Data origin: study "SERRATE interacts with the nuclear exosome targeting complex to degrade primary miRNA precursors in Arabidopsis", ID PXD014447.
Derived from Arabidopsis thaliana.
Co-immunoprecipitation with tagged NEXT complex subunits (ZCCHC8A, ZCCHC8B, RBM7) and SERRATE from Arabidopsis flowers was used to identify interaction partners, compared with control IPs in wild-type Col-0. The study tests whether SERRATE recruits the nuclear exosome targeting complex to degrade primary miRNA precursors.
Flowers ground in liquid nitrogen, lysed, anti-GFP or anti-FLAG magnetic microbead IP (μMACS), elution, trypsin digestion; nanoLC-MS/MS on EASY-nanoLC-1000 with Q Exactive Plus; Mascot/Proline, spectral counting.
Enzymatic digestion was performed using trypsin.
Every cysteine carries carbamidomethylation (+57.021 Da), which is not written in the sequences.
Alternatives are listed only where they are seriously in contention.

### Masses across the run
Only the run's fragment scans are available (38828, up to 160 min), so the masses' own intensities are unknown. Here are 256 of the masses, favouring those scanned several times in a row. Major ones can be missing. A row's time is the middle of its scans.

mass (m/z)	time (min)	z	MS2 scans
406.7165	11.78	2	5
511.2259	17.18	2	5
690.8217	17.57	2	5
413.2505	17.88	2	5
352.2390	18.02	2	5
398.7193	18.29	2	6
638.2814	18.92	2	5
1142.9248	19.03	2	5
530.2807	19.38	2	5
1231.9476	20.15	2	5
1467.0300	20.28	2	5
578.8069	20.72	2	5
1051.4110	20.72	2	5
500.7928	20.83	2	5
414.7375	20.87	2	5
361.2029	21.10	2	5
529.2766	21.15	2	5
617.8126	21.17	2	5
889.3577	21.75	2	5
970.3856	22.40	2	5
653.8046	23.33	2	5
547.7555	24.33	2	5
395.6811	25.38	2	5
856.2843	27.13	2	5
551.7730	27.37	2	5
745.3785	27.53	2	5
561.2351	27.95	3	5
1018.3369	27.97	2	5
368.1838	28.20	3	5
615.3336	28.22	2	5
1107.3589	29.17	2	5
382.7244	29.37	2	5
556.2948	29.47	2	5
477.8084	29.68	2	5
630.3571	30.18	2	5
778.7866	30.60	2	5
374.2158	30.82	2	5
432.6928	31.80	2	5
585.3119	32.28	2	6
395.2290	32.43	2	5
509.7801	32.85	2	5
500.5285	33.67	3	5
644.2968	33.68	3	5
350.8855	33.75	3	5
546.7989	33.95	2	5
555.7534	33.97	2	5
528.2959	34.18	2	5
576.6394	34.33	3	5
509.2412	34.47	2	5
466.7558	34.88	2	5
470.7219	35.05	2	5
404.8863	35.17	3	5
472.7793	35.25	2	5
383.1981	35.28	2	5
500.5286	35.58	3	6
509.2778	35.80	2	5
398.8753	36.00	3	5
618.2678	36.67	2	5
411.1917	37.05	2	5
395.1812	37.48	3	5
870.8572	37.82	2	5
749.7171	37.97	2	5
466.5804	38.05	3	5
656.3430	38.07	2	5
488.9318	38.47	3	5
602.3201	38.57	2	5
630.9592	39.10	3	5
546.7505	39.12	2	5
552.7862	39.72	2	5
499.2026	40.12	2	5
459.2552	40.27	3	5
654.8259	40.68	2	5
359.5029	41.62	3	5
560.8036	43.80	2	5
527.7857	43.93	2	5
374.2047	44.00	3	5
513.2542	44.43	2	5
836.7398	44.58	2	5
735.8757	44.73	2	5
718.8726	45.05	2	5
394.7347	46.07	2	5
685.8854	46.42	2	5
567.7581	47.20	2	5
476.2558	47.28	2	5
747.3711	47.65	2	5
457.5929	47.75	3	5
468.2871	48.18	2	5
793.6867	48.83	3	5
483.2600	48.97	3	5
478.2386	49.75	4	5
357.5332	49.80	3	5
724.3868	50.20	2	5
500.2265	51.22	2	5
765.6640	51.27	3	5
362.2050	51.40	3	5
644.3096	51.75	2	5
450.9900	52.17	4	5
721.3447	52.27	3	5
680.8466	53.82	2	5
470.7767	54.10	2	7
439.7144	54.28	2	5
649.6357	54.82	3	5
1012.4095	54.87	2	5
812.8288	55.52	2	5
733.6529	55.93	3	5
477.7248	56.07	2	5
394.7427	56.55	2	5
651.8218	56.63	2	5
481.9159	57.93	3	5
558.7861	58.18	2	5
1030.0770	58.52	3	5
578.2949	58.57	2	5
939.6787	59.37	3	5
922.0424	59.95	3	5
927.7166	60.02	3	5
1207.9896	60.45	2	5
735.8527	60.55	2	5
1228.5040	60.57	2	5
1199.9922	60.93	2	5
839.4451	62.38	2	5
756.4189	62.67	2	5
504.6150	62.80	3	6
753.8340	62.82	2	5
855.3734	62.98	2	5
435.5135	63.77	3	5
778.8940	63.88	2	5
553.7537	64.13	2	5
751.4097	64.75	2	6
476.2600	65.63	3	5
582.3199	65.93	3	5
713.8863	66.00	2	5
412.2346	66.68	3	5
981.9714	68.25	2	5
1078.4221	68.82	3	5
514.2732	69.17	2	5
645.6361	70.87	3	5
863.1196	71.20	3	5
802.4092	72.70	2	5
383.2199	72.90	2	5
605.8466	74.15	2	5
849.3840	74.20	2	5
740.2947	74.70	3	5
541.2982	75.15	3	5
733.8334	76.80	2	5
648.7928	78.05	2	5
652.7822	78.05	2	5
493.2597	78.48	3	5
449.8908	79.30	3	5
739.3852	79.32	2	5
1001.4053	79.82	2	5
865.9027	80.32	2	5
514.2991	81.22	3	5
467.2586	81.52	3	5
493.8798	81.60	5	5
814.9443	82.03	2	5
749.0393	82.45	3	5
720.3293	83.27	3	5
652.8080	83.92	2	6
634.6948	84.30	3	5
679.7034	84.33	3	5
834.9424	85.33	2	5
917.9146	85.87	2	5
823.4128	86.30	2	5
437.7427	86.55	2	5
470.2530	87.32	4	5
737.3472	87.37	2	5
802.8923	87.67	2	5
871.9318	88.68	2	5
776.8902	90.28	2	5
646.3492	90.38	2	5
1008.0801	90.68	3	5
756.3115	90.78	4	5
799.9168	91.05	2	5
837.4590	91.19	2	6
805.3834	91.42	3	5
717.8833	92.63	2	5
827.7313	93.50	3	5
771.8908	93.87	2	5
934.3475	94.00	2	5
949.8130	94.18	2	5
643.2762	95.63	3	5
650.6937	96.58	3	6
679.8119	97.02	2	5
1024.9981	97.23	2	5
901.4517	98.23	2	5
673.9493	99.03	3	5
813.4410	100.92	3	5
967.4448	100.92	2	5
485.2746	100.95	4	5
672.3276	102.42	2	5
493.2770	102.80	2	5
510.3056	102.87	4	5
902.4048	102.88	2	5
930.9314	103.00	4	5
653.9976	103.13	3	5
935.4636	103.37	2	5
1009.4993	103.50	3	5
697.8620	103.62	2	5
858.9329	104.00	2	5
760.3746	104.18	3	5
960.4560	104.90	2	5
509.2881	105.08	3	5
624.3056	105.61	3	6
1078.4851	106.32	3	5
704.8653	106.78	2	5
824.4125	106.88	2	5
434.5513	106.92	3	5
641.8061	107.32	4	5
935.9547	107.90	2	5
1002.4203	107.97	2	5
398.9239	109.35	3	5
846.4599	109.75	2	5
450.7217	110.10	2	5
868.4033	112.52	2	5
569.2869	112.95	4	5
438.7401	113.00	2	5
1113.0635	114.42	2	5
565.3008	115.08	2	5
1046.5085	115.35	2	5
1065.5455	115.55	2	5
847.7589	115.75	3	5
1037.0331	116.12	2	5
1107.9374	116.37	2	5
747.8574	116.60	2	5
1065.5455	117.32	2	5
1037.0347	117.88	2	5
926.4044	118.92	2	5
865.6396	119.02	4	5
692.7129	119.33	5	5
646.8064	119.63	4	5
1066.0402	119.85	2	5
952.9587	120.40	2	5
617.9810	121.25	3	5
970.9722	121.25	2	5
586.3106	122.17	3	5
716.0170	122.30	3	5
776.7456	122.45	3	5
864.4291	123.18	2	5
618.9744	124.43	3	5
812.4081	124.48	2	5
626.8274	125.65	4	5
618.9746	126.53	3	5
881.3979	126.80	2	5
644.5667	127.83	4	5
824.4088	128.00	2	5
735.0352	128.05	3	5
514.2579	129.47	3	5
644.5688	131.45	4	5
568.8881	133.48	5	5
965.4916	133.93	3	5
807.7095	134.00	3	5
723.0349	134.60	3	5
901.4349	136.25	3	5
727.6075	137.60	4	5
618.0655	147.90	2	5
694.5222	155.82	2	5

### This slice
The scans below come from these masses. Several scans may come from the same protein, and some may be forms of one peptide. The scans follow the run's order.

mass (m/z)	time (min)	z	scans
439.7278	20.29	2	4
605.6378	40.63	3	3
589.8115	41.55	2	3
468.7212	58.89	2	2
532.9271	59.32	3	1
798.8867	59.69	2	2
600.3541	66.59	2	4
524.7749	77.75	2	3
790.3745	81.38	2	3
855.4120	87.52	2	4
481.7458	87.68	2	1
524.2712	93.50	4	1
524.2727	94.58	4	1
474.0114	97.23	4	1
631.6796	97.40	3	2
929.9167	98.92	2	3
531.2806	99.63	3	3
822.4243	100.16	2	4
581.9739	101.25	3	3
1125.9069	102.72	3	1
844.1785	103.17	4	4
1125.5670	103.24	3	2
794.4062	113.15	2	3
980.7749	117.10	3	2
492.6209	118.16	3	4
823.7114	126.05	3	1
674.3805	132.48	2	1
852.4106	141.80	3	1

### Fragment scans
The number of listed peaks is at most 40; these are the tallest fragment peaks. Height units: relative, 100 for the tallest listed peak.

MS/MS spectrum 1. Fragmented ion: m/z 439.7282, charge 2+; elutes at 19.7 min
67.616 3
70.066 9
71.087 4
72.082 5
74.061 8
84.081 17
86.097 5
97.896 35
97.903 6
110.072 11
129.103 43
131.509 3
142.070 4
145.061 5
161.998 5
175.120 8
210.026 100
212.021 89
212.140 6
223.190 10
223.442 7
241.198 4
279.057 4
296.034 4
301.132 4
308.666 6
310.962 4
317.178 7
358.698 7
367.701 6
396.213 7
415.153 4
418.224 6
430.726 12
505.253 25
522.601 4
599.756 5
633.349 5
Candidates, best first:
  SGTKSWGR, 99%
From: GDSL esterase/lipase EXL4 (EXL4, Q0WUV7)
Fragment assignments: y4 505.253, imm K-NH3 84.081, precursor-H2O 2+ 430.726, imm T 74.061, y1 175.120, y6-H2O 2+ 358.698, y7 2+ 396.213, y5 2+ 317.178, y6 2+ 367.701, y3 418.224, y5-NH3 2+ 308.666, b2 145.061, y5 633.349

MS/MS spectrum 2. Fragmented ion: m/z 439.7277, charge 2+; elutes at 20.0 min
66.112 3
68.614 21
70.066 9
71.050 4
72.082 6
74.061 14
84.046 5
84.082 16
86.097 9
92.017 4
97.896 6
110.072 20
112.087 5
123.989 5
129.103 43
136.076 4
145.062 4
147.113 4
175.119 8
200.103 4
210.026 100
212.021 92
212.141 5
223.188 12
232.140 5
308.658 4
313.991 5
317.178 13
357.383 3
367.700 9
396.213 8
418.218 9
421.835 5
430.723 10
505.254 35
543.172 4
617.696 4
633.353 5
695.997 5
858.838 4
Same precursor as scan 1 and at about the same time. Shared peaks include that scan's b2, y1, y3, y4, y5, y5 2+, y6 2+ and y7 2+.
Candidates, best first:
  SGTKSWGR, 99%
From: GDSL esterase/lipase EXL4 (EXL4, Q0WUV7)
Fragment assignments: y4 505.254, imm K-NH3 84.082, imm T 74.061, y5 2+ 317.178, precursor-H2O 2+ 430.723, y3 418.218, y6 2+ 367.700, y1 175.119, y7 2+ 396.213, y5 633.353, imm R-NH3 112.087, y2 232.140, b2 145.062

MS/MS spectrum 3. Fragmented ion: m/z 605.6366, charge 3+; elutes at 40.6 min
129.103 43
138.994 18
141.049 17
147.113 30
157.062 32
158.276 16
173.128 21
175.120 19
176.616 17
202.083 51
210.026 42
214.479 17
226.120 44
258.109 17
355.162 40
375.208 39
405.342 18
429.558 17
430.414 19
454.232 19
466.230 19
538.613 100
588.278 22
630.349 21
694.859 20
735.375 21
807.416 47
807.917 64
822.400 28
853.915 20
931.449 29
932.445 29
Candidates, best first:
  SNPQEVTKPSPKDEMK, 90%
From: SH3 domain-containing protein 1 (SH3P1, Q9C865)
Fragment assignments: y14 3+ 538.613, y14 2+ isotope 807.917, b2 202.083, y14 2+ 807.416, y1-H2O 129.103, int(PQE) 355.162, y1 147.113, y8 isotope 932.445, y8 931.449, y12 2+ 694.859, int(PQEV) 454.232, y8 2+ 466.230

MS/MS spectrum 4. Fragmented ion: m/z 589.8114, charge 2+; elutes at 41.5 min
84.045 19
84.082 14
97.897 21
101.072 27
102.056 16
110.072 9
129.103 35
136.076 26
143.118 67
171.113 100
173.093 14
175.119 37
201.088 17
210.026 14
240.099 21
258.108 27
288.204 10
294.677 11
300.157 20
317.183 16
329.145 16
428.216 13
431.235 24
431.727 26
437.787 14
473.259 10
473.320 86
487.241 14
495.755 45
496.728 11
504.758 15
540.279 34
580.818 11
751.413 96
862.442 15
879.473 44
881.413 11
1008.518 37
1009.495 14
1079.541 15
Candidates, best first:
  VAEQYN(+0.98)GKLR, 99%
From: GDSL esterase/lipase EXL4 (EXL4, Q0WUV7)
Fragment assignments: b2 171.113, y6 751.413, y4 473.320, a2 143.118, y8-H2O 2+ 495.755, y7 879.473, y1 175.119, y8 1008.518, y9 2+ 540.279, int(EQ) 258.108, imm Q 101.072, y7-NH3 2+ 431.727, imm Y 136.076, int(EQ-H2O) 240.099, b3 300.157, imm E-H2O 84.045, int(AE) 201.088, imm E 102.056, int(AEQ) 329.145, y7-NH3 862.442, y8 2+ 504.758, int(AE-CO) 173.093, imm K-NH3 84.082, b4 428.216, y5 2+ 294.677, y2 288.204

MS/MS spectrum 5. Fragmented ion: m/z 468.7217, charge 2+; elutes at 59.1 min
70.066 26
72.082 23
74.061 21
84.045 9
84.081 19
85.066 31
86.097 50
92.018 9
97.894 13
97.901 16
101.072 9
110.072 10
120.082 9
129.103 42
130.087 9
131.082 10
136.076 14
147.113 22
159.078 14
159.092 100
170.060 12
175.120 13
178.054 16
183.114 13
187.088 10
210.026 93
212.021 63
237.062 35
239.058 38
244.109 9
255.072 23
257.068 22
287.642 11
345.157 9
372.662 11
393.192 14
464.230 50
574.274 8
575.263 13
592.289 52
Candidates, best first:
  TGWQAMSR, 99%
From: Expansin-A1 (EXPA1, Q9C554)
Fragment assignments: imm W 159.092, y5 592.289, y4 464.230, a1 74.061, y3 393.192, b2 159.078, y5-NH3 575.263, y1 175.120, y5-H2O 2+ 287.642, a2 131.082, imm Q-NH3 84.045, imm Q 101.072, b3 345.157, y5-H2O 574.274

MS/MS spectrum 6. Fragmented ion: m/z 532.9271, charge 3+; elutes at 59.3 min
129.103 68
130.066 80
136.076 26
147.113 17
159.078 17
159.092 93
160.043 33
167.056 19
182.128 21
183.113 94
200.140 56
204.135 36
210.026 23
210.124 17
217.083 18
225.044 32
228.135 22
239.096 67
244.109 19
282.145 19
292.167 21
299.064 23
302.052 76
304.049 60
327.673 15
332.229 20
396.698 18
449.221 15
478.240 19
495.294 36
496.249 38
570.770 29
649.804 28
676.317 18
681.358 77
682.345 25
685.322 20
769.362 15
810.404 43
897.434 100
Candidates, best first:
  QVAGTGWSEGEYKGK, 99%
From: SH3 domain-containing protein 1 (SH3P1, Q9C865)
Fragment assignments: y8 897.434, imm W 159.092, y6 681.358, y1-H2O 129.103, a2 200.140, y7 810.404, b6-H2O 496.249, y2 204.135, y4 495.294, y10 2+ 570.770, y12 2+ 649.804, imm Y 136.076, b2 228.135, int(YK) 292.167, y3 332.229, y13 2+ 685.322, int(GW) 244.109, b3-NH3 282.145, y13-H2O 2+ 676.317, y7-H2O 2+ 396.698, int(SE) 217.083, b2-H2O 210.124, int(GT) 159.078, y1 147.113, y8 2+ 449.221, b8-H2O 769.362

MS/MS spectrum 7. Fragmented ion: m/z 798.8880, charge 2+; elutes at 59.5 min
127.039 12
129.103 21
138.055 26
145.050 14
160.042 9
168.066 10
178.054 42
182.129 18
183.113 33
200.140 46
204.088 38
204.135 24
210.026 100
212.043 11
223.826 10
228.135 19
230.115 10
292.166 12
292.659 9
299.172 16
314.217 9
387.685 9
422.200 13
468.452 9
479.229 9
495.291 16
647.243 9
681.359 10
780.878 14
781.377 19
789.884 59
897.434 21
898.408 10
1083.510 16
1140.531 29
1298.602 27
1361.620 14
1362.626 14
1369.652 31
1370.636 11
The same neutral mass as scan 6, in a different charge state and at about the same time. Shared peaks include scan 6's b2, y2, y4, y6 and y8.
Candidates, best first:
  QVAGTGWSEGEYKGK, 99%
From: SH3 domain-containing protein 1 (SH3P1, Q9C865)
Fragment assignments: precursor-H2O 2+ 789.884, a2 200.140, y13 1369.652, y10 1140.531, y12 1298.602, y2 204.135, y8 897.434, y1-H2O 129.103, b2 228.135, y9 1083.510, y4 495.291, b3 299.172, y6 681.359, b9-H2O 898.408, int(AGT) 230.115, y3-H2O 314.217

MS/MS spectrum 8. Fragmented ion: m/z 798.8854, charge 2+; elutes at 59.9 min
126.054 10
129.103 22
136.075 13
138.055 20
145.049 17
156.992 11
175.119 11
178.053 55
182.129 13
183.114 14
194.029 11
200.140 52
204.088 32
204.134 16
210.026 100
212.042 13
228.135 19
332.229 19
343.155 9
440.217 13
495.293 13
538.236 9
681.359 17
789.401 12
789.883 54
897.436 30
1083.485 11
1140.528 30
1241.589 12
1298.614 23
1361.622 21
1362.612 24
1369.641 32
The same neutral mass as scan 6, at another charge. Shared peaks include scan 6's b2, y2, y3, y4, y6 and y8.
Candidates, best first:
  QVAGTGWSEGEYKGK, 99%
From: SH3 domain-containing protein 1 (SH3P1, Q9C865)
Fragment assignments: precursor-H2O 2+ 789.883, a2 200.140, y13 1369.641, y10 1140.528, y8 897.436, y12 1298.614, y1-H2O 129.103, b2 228.135, y3 332.229, y6 681.359, y2 204.134, imm Y 136.075, y4 495.293, b5-NH3 440.217, y11 1241.589

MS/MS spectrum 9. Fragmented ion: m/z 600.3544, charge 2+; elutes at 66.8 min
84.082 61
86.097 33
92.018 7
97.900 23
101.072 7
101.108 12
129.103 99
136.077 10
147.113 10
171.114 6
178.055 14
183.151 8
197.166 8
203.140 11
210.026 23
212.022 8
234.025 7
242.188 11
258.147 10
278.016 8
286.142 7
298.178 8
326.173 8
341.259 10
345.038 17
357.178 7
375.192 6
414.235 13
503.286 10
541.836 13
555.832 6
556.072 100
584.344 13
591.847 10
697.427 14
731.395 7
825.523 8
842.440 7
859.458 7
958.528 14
Candidates, best first:
  KLVQDIKN(+0.98)GLA, 95%
From: GDSL esterase/lipase EXL4 (EXL4, Q0WUV7)
Fragment assignments: imm K-NH3 84.082, imm L/I 86.097, b6 697.427, y9 958.528, int(IKN(+0.98)G) 414.235, b5 584.344, a1 101.108, b2 242.188, y2 203.140, b3 341.259, y5 503.286, precursor-NH3 2+ 591.847, b7 825.523, int(N(+0.98)GL) 286.142, imm Q 101.072, y7 731.395, y8-NH3 842.440, y8 859.458, y4-H2O 357.178, b10 2+ 555.832, y4 375.192

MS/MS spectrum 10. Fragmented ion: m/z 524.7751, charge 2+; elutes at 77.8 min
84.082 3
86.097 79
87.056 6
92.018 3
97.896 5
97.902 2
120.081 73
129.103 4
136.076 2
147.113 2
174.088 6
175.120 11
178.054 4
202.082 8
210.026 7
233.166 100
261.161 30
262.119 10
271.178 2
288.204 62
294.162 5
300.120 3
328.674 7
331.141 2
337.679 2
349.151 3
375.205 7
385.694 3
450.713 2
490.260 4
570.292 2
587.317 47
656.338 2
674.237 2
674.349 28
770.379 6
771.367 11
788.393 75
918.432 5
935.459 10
Candidates, best first:
  LFNSPSDLR, 99%
From: GDSL esterase/lipase EXL4 (EXL4, Q0WUV7)
Fragment assignments: a2 233.166, imm L/I 86.097, y7 788.393, imm F 120.081, y2 288.204, y5 587.317, b2 261.161, y6 674.349, y1 175.120, y7-NH3 771.367, int(FN) 262.119, y8 935.459, int(NS) 202.082, b3 375.205, y6-H2O 2+ 328.674, imm N 87.056, y7-H2O 770.379, int(NS-CO) 174.088, y5 2+ 294.162, y8-NH3 918.432, y4 490.260, int(FNS) 349.151, int(PSD) 300.120, y7-H2O 2+ 385.694, y5-NH3 570.292, y6-H2O 656.338, y6 2+ 337.679, int(FNS-H2O) 331.141, y2-NH3 271.178

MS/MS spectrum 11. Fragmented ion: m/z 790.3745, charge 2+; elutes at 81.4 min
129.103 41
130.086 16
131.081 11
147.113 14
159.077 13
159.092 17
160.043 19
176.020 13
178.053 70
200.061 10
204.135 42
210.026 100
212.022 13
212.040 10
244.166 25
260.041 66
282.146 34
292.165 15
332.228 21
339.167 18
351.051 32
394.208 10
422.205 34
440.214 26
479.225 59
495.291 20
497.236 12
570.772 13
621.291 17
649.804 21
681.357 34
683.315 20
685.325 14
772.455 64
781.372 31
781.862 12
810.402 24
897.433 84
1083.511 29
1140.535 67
Relative to scan 8, this peptide measures about 17.02 Da lighter. The peaks in common include scan 8's y2, y3, y4, y6, y8 and y10.
Candidates, best first:
  (-17.03)-QVAGTGWSEGEYKGK, 99%
From: SH3 domain-containing protein 1 (SH3P1, Q9C865)
Fragment assignments: y8 897.433, y10 1140.535, b6-H2O 479.225, y2 204.135, y1-H2O 129.103, b3 282.146, y6 681.357, b5-H2O 422.205, precursor-H2O 2+ 781.372, y9 1083.511, b5 440.214, y7 810.402, y12 2+ 649.804, y3 332.228, b7 683.315, y4 495.291, b4 339.167, imm W 159.092, y11 2+ 621.291, y1-NH3 130.086, int(YK) 292.165, y1 147.113, y13 2+ 685.325, int(GT) 159.077, y10 2+ 570.772, b6 497.236, precursor-NH3 2+ 781.862, int(GT-CO) 131.081

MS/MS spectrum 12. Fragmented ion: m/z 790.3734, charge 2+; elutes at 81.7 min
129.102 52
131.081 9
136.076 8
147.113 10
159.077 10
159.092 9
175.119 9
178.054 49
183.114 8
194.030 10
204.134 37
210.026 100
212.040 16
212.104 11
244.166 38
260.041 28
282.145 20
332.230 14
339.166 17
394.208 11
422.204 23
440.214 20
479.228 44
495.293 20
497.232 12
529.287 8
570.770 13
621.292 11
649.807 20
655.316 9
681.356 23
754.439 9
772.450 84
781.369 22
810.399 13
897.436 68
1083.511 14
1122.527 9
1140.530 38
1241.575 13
Same precursor as scan 11 and at about the same time. Shared peaks include scan 11's y6, y7, y8, y9, y10, y10 2+, y11 2+ and y12 2+.
Candidates, best first:
  (-17.03)-QVAGTGWSEGEYKGK, 99%
From: SH3 domain-containing protein 1 (SH3P1, Q9C865)
Fragment assignments: y8 897.436, y1-H2O 129.102, b6-H2O 479.228, y10 1140.530, y2 204.134, y6 681.356, b5-H2O 422.204, precursor-H2O 2+ 781.369, y4 495.293, y12 2+ 649.807, b5 440.214, b3 282.145, b4 339.166, y9 1083.511, y3 332.230, y7 810.399, y10 2+ 570.770, y11 1241.575, b6 497.232, y11 2+ 621.292, int(GT) 159.077, y1 147.113, imm W 159.092, int(GT-CO) 131.081, y10-H2O 1122.527, imm Y 136.076, a2 183.114

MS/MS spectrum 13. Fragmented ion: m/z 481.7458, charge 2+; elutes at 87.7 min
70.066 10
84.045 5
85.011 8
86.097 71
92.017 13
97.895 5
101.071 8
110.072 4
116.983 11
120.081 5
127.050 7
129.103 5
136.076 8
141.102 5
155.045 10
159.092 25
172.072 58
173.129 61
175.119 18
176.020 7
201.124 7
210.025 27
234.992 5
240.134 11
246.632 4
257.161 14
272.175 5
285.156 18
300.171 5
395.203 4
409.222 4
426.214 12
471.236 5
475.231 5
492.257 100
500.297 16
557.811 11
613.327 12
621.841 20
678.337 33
Candidates, best first:
  GNIWPYGR, 99%
From: GDSL esterase/lipase EXL4 (EXL4, Q0WUV7)
Fragment assignments: y4 492.257, imm L/I 86.097, b2 172.072, y5 678.337, imm W 159.092, y1 175.119, b3 285.156, a3 257.161, b2-NH3 155.045, imm P 70.066, imm Y 136.076, y4-NH3 475.231, int(IW-CO) 272.175, b4 471.236, int(IW) 300.171, y4 2+ 246.632, y3 395.203

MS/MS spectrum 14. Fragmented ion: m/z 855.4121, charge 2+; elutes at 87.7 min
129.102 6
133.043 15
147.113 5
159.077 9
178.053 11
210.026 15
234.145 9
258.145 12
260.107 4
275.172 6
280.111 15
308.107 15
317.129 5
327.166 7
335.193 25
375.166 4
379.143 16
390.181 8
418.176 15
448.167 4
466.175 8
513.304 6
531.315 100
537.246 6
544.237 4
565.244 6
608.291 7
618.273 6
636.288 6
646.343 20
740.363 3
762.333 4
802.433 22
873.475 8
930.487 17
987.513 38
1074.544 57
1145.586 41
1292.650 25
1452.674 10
Candidates, best first:
  TGVCFASGGAGVDPVTSK, 99%
From: GDSL esterase/lipase EXL4 (EXL4, Q0WUV7)
Fragment assignments: y5 531.315, y12 1074.544, y13 1145.586, y11 987.513, y14 1292.650, y3 335.193, y8 802.433, y6 646.343, y10 930.487, int(CFA) 379.143, b4 418.176, int(CF) 308.107, imm C(cam) 133.043, int(CF-CO) 280.111, b3 258.145, y15 1452.674, y2 234.145, b2 159.077, a4 390.181, int(CFAS) 466.175, y9 873.475, a6 608.291, b5 565.244, b6-H2O 618.273, a5 537.246, b6 636.288, y5-H2O 513.304, y1-H2O 129.102, int(GVC) 317.129, y1 147.113, b8-H2O 762.333, int(VC) 260.107

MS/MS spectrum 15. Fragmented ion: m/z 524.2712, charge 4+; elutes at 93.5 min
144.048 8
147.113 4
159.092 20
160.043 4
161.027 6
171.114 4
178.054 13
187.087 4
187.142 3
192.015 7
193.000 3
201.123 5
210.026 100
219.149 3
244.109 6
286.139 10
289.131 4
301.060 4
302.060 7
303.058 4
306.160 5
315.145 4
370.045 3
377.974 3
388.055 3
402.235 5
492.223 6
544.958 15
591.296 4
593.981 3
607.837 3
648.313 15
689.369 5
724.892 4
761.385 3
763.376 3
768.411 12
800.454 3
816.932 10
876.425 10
Candidates, best first:
  AGWFPSAYVEKQEKAPASK, 99%
From: SH3 domain-containing protein 1 (SH3P1, Q9C865)
Fragment assignments: imm W 159.092, y15 3+ 544.958, y14 2+ 768.411, y15 2+ 816.932, y4 402.235, y12 2+ 689.369, b3 315.145, y13 2+ 724.892, y1 147.113, y11 2+ 607.837, y16 3+ 593.981

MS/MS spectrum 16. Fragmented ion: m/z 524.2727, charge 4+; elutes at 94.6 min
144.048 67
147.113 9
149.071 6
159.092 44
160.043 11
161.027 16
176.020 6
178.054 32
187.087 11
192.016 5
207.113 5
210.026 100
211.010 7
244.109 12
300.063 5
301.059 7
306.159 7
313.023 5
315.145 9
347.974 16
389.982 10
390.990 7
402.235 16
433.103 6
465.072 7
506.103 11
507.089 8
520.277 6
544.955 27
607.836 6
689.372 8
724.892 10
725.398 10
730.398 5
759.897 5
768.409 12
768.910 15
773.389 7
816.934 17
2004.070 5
Same precursor as scan 15. The peaks in common include that scan's y1, y4, y11 2+, y12 2+, y13 2+, y14 2+, y15 2+ and y15 3+.
Candidates, best first:
  AGWFPSAYVEKQEKAPASK, 99%
From: SH3 domain-containing protein 1 (SH3P1, Q9C865)
Fragment assignments: imm W 159.092, y15 3+ 544.955, y15 2+ 816.934, y4 402.235, y14 2+ isotope 768.910, y14 2+ 768.409, y13 2+ isotope 725.398, y13 2+ 724.892, b3 315.145, y1 147.113, y12 2+ 689.372, int(YVEK) 520.277, y11 2+ 607.836, y14-NH3 2+ 759.897

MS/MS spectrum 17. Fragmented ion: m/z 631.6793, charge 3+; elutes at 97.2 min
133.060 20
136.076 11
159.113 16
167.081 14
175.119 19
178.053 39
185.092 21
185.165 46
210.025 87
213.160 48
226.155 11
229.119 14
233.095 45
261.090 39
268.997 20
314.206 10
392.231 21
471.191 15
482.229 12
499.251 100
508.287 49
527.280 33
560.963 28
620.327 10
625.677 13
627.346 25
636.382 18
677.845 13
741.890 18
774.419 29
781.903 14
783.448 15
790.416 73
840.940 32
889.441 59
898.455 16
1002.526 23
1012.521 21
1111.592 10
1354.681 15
Candidates, best first:
  VLTPKDQVNDFKGYIR, 99%
From: GDSL esterase/lipase EXL4 (EXL4, Q0WUV7)
Fragment assignments: y13 2+ 790.416, y4 508.287, b2 213.160, a2 185.165, y13 3+ 527.280, y14 2+ 840.940, y14 3+ 560.963, y8 1012.521, y6 2+ 392.231, y1 175.119, y5 636.382, y12 2+ 741.890, y6 783.448, y11 1354.681, y13-NH3 2+ 781.903, y11 2+ 677.845, precursor-H2O 3+ 625.677, int(PK) 226.155, imm Y 136.076, y10 2+ 620.327, b3 314.206, y9 1111.592
Likely interfering peptide: EMIDFKPPTAN (2+), giving y1 133.060, b2 261.090, y5 499.251, y6 627.346, y7 774.419, y8 889.441, y9 1002.526

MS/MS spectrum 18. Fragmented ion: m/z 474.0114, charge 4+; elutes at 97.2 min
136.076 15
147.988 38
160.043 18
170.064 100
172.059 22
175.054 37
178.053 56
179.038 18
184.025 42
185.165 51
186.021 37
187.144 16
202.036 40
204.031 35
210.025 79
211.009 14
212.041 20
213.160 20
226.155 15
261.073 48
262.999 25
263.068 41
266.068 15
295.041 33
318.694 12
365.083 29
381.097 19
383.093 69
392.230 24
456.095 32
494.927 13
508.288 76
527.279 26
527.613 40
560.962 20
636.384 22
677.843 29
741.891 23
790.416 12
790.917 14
Same neutral mass as scan 17, in a different charge state and at about the same time. Shared peaks include scan 17's y4, y5, y6 2+, y11 2+, y12 2+, y13 2+, y13 3+ and y14 3+.
Candidates, best first:
  VLTPKDQVNDFKGYIR, 90%
From: GDSL esterase/lipase EXL4 (EXL4, Q0WUV7)
Fragment assignments: y4 508.288, a2 185.165, y13 3+ isotope 527.613, y11 2+ 677.843, y13 3+ 527.279, y6 2+ 392.230, y12 2+ 741.891, y5 636.384, b2 213.160, y14 3+ 560.962, imm Y 136.076, y13 2+ isotope 790.917, y12 3+ 494.927, y5 2+ 318.694, y13 2+ 790.416

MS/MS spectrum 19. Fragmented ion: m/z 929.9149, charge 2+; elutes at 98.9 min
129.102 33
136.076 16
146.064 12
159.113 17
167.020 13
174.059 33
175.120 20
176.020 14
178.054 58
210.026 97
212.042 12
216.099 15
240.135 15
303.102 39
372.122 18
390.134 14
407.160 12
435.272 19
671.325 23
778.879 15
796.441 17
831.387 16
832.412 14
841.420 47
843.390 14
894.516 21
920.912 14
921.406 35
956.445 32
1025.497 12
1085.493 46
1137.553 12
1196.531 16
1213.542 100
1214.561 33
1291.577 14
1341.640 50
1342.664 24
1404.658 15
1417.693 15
Candidates, best first:
  (+42.01)-MESQKQEDNEYIFR, 99%
From: 4-coumarate--CoA ligase-like 1 (4CLL1, Q9LQ12)
Fragment assignments: y9 1213.542, y10 1341.640, y6 841.420, y8 1085.493, b2 303.102, precursor-NH3 2+ 921.406, b1 174.059, y7 956.445, y10 2+ 671.325, y1 175.120, y3 435.272, b3-H2O 372.122, y9-NH3 1196.531, imm Y 136.076, int(SQ) 216.099, y12 2+ 778.879, precursor-H2O 2+ 920.912, b3 390.134, y13 2+ 843.390, a1 146.064

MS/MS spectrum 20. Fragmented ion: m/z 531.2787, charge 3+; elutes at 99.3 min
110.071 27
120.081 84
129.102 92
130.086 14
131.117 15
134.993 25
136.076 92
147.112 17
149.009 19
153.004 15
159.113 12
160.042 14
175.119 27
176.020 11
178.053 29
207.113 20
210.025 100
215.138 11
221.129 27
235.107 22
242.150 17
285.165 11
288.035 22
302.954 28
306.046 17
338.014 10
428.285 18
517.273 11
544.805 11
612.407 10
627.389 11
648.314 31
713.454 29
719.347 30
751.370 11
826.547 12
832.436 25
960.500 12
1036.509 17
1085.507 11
Candidates, best first:
  LQFDKQLAMDNIR, 99%
From: Phragmoplastin DRP1A (DRP1A, P42697)
Fragment assignments: imm F 120.081, y5 648.314, y6 719.347, y1 175.119, y7 832.436, b2 242.150, y8 960.500, y4 517.273

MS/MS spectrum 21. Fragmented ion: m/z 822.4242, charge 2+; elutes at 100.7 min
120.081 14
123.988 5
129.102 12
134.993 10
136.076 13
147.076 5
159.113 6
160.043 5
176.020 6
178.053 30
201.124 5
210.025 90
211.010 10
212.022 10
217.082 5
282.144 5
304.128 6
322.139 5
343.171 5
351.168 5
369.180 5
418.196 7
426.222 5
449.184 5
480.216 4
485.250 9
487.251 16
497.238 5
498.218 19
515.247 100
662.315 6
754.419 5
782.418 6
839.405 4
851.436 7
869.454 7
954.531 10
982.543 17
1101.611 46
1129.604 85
Candidates, best first: unknown

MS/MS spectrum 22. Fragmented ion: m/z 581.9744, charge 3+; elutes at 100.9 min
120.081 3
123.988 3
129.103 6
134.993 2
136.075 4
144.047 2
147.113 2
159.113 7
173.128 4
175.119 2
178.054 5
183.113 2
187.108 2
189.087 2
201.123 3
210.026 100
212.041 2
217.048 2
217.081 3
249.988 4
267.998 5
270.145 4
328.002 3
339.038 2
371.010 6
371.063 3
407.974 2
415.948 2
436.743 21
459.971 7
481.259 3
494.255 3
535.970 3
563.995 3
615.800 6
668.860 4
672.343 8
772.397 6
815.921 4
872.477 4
Candidates, best first:
  LSSLLNEDPAIMERR, 99%
From: Phragmoplastin DRP1A (DRP1A, P42697)
Fragment assignments: y7 2+ 436.743, y11 2+ 672.343, y13 2+ 772.397, y10 2+ 615.800, y14 2+ 815.921, b3-H2O 270.145, a2 173.128, y7 872.477, b2 201.123, y8 2+ 494.255, y1 175.119, b2-H2O 183.113

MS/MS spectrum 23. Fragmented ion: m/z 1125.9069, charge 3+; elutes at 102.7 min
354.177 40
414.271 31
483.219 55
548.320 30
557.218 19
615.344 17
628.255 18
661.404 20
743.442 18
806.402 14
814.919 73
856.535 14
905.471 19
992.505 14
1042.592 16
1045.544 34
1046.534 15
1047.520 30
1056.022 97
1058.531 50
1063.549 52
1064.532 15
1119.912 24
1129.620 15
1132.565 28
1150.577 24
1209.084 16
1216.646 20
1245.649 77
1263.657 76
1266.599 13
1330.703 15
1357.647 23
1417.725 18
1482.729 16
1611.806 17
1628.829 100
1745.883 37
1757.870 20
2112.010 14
Candidates, best first:
  SLPLHIEDSASLPQQEPNSNSSGEIKSNPLGK picked at isotope +2, 99%
From: SH3 domain-containing protein 1 (SH3P1, Q9C865)
Fragment assignments: y16 1628.829, y20 2+ 1056.022, b12-H2O 1245.649, b12 1263.657, y16 2+ 814.919, int(PQQE) 483.219, b10 1063.549, y30 3+ 1058.531, int(PQQ) 354.177, b16 1745.883, b10-H2O 1045.544, y4 414.271, b5 548.320, y20-NH3 2+ 1047.520, b11-H2O 1132.565, b11 1150.577, y17 1757.870, y12 1216.646, b6 661.404, b8 905.471, y7 743.442, y14 1417.725, y6 615.344, y16-NH3 1611.806, y10 1042.592, y13 1330.703, y11 1129.620, b9 992.505, y16-NH3 2+ 806.402, y8 856.535

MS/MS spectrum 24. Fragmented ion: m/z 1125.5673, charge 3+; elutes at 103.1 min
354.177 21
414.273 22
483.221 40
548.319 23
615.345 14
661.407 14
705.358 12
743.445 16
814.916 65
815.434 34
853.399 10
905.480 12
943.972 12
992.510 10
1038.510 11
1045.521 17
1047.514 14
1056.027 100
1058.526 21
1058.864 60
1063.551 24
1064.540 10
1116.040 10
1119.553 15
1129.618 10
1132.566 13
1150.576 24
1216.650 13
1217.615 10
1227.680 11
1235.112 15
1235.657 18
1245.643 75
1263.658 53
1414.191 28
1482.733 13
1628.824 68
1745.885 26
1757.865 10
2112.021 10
Candidates, best first:
  SLPLHIEDSASLPQQEPNSNSSGEIKSNPLGK picked at isotope +1, 90%
From: SH3 domain-containing protein 1 (SH3P1, Q9C865)
Fragment assignments: y20 2+ 1056.027, b12-H2O 1245.643, y16 1628.824, y16 2+ 814.916, y30 3+ isotope 1058.864, b12 1263.658, int(PQQE) 483.221, b16 1745.885, b10 1063.551, b11 1150.576, b5 548.319, y4 414.273, y30 3+ 1058.526, int(PQQ) 354.177, a12 1235.657, b10-H2O 1045.521, y7 743.445, precursor-NH3 3+ 1119.553, y24 2+ 1235.112, b6 661.407, y20-NH3 2+ 1047.514, y6 615.345, b11-H2O 1132.566, y12 1216.650, int(PLHIED) 705.358, b8 905.480, y11 1129.618, y17 1757.865, b9 992.510

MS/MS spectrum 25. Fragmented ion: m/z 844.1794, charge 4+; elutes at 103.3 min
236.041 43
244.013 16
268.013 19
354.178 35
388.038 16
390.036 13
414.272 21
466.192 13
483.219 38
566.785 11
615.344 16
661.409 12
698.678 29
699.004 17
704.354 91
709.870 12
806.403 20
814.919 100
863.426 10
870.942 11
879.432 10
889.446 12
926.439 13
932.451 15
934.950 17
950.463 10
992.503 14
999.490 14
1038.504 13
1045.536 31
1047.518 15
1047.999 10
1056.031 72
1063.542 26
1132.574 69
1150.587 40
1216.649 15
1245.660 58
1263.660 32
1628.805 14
Candidates, best first:
  SLPLHIEDSASLPQQEPNSNSSGEIKSNPLGK, 90%
From: SH3 domain-containing protein 1 (SH3P1, Q9C865)
Fragment assignments: y16 2+ 814.919, y20 3+ 704.354, y20 2+ 1056.031, b11-H2O 1132.574, b12-H2O 1245.660, b11 1150.587, int(PQQE) 483.219, int(PQQ) 354.178, b12 1263.660, b10-H2O 1045.536, b10 1063.542, y4 414.272, y16-NH3 2+ 806.403, y18-NH3 2+ 934.950, y6 615.344, y12 1216.649, y20-NH3 2+ 1047.518, b9 992.503, y16 1628.805, b6 661.409, b11-H2O 2+ 566.785, y17 2+ 879.432

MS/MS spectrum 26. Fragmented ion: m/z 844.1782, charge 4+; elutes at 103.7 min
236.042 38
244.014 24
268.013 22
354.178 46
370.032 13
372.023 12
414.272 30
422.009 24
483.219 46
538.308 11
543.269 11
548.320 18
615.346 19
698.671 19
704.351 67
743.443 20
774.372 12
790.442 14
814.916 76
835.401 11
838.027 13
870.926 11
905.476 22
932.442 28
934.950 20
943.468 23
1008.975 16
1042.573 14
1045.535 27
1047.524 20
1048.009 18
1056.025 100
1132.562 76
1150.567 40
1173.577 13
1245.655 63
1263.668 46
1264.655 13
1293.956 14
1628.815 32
Same precursor as scan 25 and at about the same time. Recurring here: that scan's b11, b12, y4, y6, y16, y16 2+, y20 2+ and y20 3+.
Candidates, best first:
  SLPLHIEDSASLPQQEPNSNSSGEIKSNPLGK, 90%
From: SH3 domain-containing protein 1 (SH3P1, Q9C865)
Fragment assignments: y20 2+ 1056.025, y16 2+ 814.916, b11-H2O 1132.562, y20 3+ 704.351, b12-H2O 1245.655, int(PQQ) 354.178, b12 1263.668, int(PQQE) 483.219, b11 1150.567, y16 1628.815, y4 414.272, b10-H2O 1045.535, y18 2+ 943.468, b8 905.476, y18-NH3 2+ 934.950, y7 743.443, y6 615.346, b5 548.320, b7 790.442, y17-NH3 2+ 870.926

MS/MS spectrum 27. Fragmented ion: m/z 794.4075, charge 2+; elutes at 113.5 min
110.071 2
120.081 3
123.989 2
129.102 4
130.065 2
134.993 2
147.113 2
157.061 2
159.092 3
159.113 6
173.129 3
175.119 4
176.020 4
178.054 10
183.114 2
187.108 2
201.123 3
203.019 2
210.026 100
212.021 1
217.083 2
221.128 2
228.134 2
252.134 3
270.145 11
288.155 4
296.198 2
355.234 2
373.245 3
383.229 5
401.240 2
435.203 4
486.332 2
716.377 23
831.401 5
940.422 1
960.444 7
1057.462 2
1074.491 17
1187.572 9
Compared with scan 22, the neutral mass is about 156.10 Da lighter. Recurring here: that scan's b2 and y1. Shifted by that mass: scan 22's y7 to 716.377 (y6 here).
Candidates, best first:
  LSSLLNEDPAIMER, 99%
From: Phragmoplastin DRP1A (DRP1A, P42697)
Fragment assignments: y6 716.377, y9 1074.491, b3-H2O 270.145, y10 1187.572, y8 960.444, y7 831.401, b4-H2O 383.229, y3 435.203, y1 175.119, b3 288.155, a2 173.129, a4 373.245, b2 201.123, b4 401.240, b2-H2O 183.114, y9-NH3 1057.462

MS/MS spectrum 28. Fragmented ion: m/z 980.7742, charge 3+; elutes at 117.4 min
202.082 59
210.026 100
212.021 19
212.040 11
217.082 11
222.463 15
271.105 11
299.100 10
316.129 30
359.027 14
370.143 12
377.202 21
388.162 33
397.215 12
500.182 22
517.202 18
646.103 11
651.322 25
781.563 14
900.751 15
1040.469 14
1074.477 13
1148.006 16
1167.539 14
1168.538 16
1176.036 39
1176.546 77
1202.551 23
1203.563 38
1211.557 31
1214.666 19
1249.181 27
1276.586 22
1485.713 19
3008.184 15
Candidates, best first:
  DTNWNESFFGVCGLAVTSCLDMLSSK picked at isotope +2, 60%
From: Transmembrane protein (AN1_LOCUS14171, A0A654FAZ4), if the peptide is right
Fragment assignments: y22 2+ 1211.557, y22-H2O 2+ 1202.551, b4-NH3 500.182, b4 517.202, y9 1040.469, y7 2+ 397.215, b2 217.082

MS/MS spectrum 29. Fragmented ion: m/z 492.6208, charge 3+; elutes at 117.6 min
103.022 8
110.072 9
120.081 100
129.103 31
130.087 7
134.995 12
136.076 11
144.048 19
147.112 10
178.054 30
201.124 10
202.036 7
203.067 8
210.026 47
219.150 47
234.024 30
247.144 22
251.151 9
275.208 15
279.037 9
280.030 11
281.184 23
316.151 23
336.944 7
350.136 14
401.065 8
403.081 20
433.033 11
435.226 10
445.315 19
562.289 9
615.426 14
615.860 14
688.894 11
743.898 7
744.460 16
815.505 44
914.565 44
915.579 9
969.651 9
Candidates, best first:
  VFSDIVAEGLGIKK, 99%
From: GDSL esterase/lipase EXL4 (EXL4, Q0WUV7)
Fragment assignments: imm F 120.081, a2 219.150, y9 914.565, y8 815.505, y1-H2O 129.103, int(SDI) 316.151, b2 247.144, y4 445.315, y7 744.460, y2 275.208, int(FSD) 350.136, y6 615.426, y13 2+ 688.894, y1 147.112, b5 562.289, int(SD) 203.067, y1-NH3 130.087

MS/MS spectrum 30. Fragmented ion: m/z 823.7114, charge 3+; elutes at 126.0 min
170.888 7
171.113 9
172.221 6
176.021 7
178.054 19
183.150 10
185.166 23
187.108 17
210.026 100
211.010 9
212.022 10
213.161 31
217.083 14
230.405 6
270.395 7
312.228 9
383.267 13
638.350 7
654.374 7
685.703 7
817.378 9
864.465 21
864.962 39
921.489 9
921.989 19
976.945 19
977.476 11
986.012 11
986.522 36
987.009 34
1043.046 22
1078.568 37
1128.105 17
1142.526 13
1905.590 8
Candidates, best first: none found

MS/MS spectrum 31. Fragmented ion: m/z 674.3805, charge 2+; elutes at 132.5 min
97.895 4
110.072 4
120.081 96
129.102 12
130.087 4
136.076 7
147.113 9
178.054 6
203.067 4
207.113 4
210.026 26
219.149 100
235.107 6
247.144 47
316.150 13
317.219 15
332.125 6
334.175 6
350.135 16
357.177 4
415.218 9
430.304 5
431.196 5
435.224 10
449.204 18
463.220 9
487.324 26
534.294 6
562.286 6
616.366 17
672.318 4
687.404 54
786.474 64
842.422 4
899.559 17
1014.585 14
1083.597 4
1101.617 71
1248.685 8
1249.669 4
Relative to scan 29, this peptide measures about 128.09 Da lighter. The peaks in common include scan 29's b2, b5 and y1. Shifted by that mass: that scan's y4 to 317.219 (y3 here), y6 to 487.324 (y5 here), y7 to 616.366 (y6 here), y8 to 687.404 (y7 here), y9 to 786.474 (y8 here).
Candidates, best first:
  VFSDIVAEGLGIK, 99%
From: GDSL esterase/lipase EXL4 (EXL4, Q0WUV7)
Fragment assignments: a2 219.149, imm F 120.081, y11 1101.617, y8 786.474, y7 687.404, b2 247.144, y5 487.324, b4 449.204, y9 899.559, y6 616.366, int(FSD) 350.135, y3 317.219, y10 1014.585, int(SDI) 316.150, y1-H2O 129.102, y1 147.113, int(SDIV) 415.218, int(FSDI) 463.220, y12 1248.685, a5 534.294, b3 334.175, int(FSD-H2O) 332.125, int(FS) 235.107, b5 562.286, b4-H2O 431.196, y4 430.304, y11-H2O 1083.597, y1-NH3 130.087, int(VAEG) 357.177, int(FS-CO) 207.113, int(SD) 203.067

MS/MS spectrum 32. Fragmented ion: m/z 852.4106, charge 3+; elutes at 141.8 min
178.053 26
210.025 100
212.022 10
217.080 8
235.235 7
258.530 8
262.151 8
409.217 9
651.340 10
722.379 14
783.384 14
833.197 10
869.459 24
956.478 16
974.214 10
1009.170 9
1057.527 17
Candidates, best first:
  ATPKEELDAIDDAETSFAEIFSR, 90%
From: Leucine-rich repeat (LRR) family protein (At5g22320, A0A5S9Y680)
Fragment assignments: y7 869.459, y9 1057.527, y8 956.478, y6 722.379, y5 651.340, y3 409.217, y2 262.151

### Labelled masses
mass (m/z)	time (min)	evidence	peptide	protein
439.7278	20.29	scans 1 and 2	SGTKSWGR	EXL4
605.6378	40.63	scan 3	SNPQEVTKPSPKDEMK	SH3P1
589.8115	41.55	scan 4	VAEQYN(+0.98)GKLR	EXL4
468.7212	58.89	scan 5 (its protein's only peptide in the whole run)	TGWQAMSR	EXPA1 (rests on one peptide)
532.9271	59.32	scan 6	QVAGTGWSEGEYKGK	SH3P1
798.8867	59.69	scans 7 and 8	QVAGTGWSEGEYKGK	SH3P1
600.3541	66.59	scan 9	KLVQDIKN(+0.98)GLA	EXL4
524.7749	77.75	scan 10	LFNSPSDLR	EXL4
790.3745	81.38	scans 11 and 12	(-17.03)-QVAGTGWSEGEYKGK	SH3P1
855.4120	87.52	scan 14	TGVCFASGGAGVDPVTSK	EXL4
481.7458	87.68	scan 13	GNIWPYGR	EXL4
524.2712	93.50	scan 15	AGWFPSAYVEKQEKAPASK	SH3P1
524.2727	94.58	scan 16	AGWFPSAYVEKQEKAPASK	SH3P1
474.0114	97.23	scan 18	VLTPKDQVNDFKGYIR	EXL4
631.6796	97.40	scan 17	VLTPKDQVNDFKGYIR	EXL4
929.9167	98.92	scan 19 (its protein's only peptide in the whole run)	(+42.01)-MESQKQEDNEYIFR	4CLL1 (rests on one peptide)
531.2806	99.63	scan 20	LQFDKQLAMDNIR	DRP1A
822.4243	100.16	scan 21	unknown	-
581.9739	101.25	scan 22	LSSLLNEDPAIMERR	DRP1A
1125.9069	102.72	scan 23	SLPLHIEDSASLPQQEPNSNSSGEIKSNPLGK picked at isotope +2	SH3P1
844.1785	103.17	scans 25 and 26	SLPLHIEDSASLPQQEPNSNSSGEIKSNPLGK	SH3P1
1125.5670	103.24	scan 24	SLPLHIEDSASLPQQEPNSNSSGEIKSNPLGK picked at isotope +1	SH3P1
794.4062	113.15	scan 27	LSSLLNEDPAIMER	DRP1A
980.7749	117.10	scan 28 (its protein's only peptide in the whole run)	DTNWNESFFGVCGLAVTSCLDMLSSK picked at isotope +2 (uncertain)	Transmembrane protein (A0A654FAZ4), if the peptide is right (rests on one peptide)
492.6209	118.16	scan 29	VFSDIVAEGLGIKK	EXL4
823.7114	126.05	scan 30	unknown	-
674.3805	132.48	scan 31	VFSDIVAEGLGIK	EXL4
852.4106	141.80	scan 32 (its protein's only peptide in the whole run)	ATPKEELDAIDDAETSFAEIFSR	Leucine-rich repeat (LRR) family protein (A0A5S9Y680) (rests on one peptide)

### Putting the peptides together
- Scans 1, 2, 4, 9, 10, 13, 14, 17, 18, 29 and 31: 9 peptides of GDSL esterase/lipase EXL4 (EXL4, Q0WUV7). These scans cover residues 51-58, 74-87, 95-121, 125-140, 244-261 and 333-343 of its 343 residues.
- Scans 3, 6, 7, 8, 11, 12, 15, 16, 23, 24, 25 and 26: 4 peptides of SH3 domain-containing protein 1 (SH3P1, Q9C865). These scans cover residues 267-298, 309-324 and 397-430 of its 439 residues.
- Scans 20, 22 and 27: 3 peptides of Phragmoplastin DRP1A (DRP1A, P42697). These scans cover residues 375-387 and 572-586 of its 610 residues.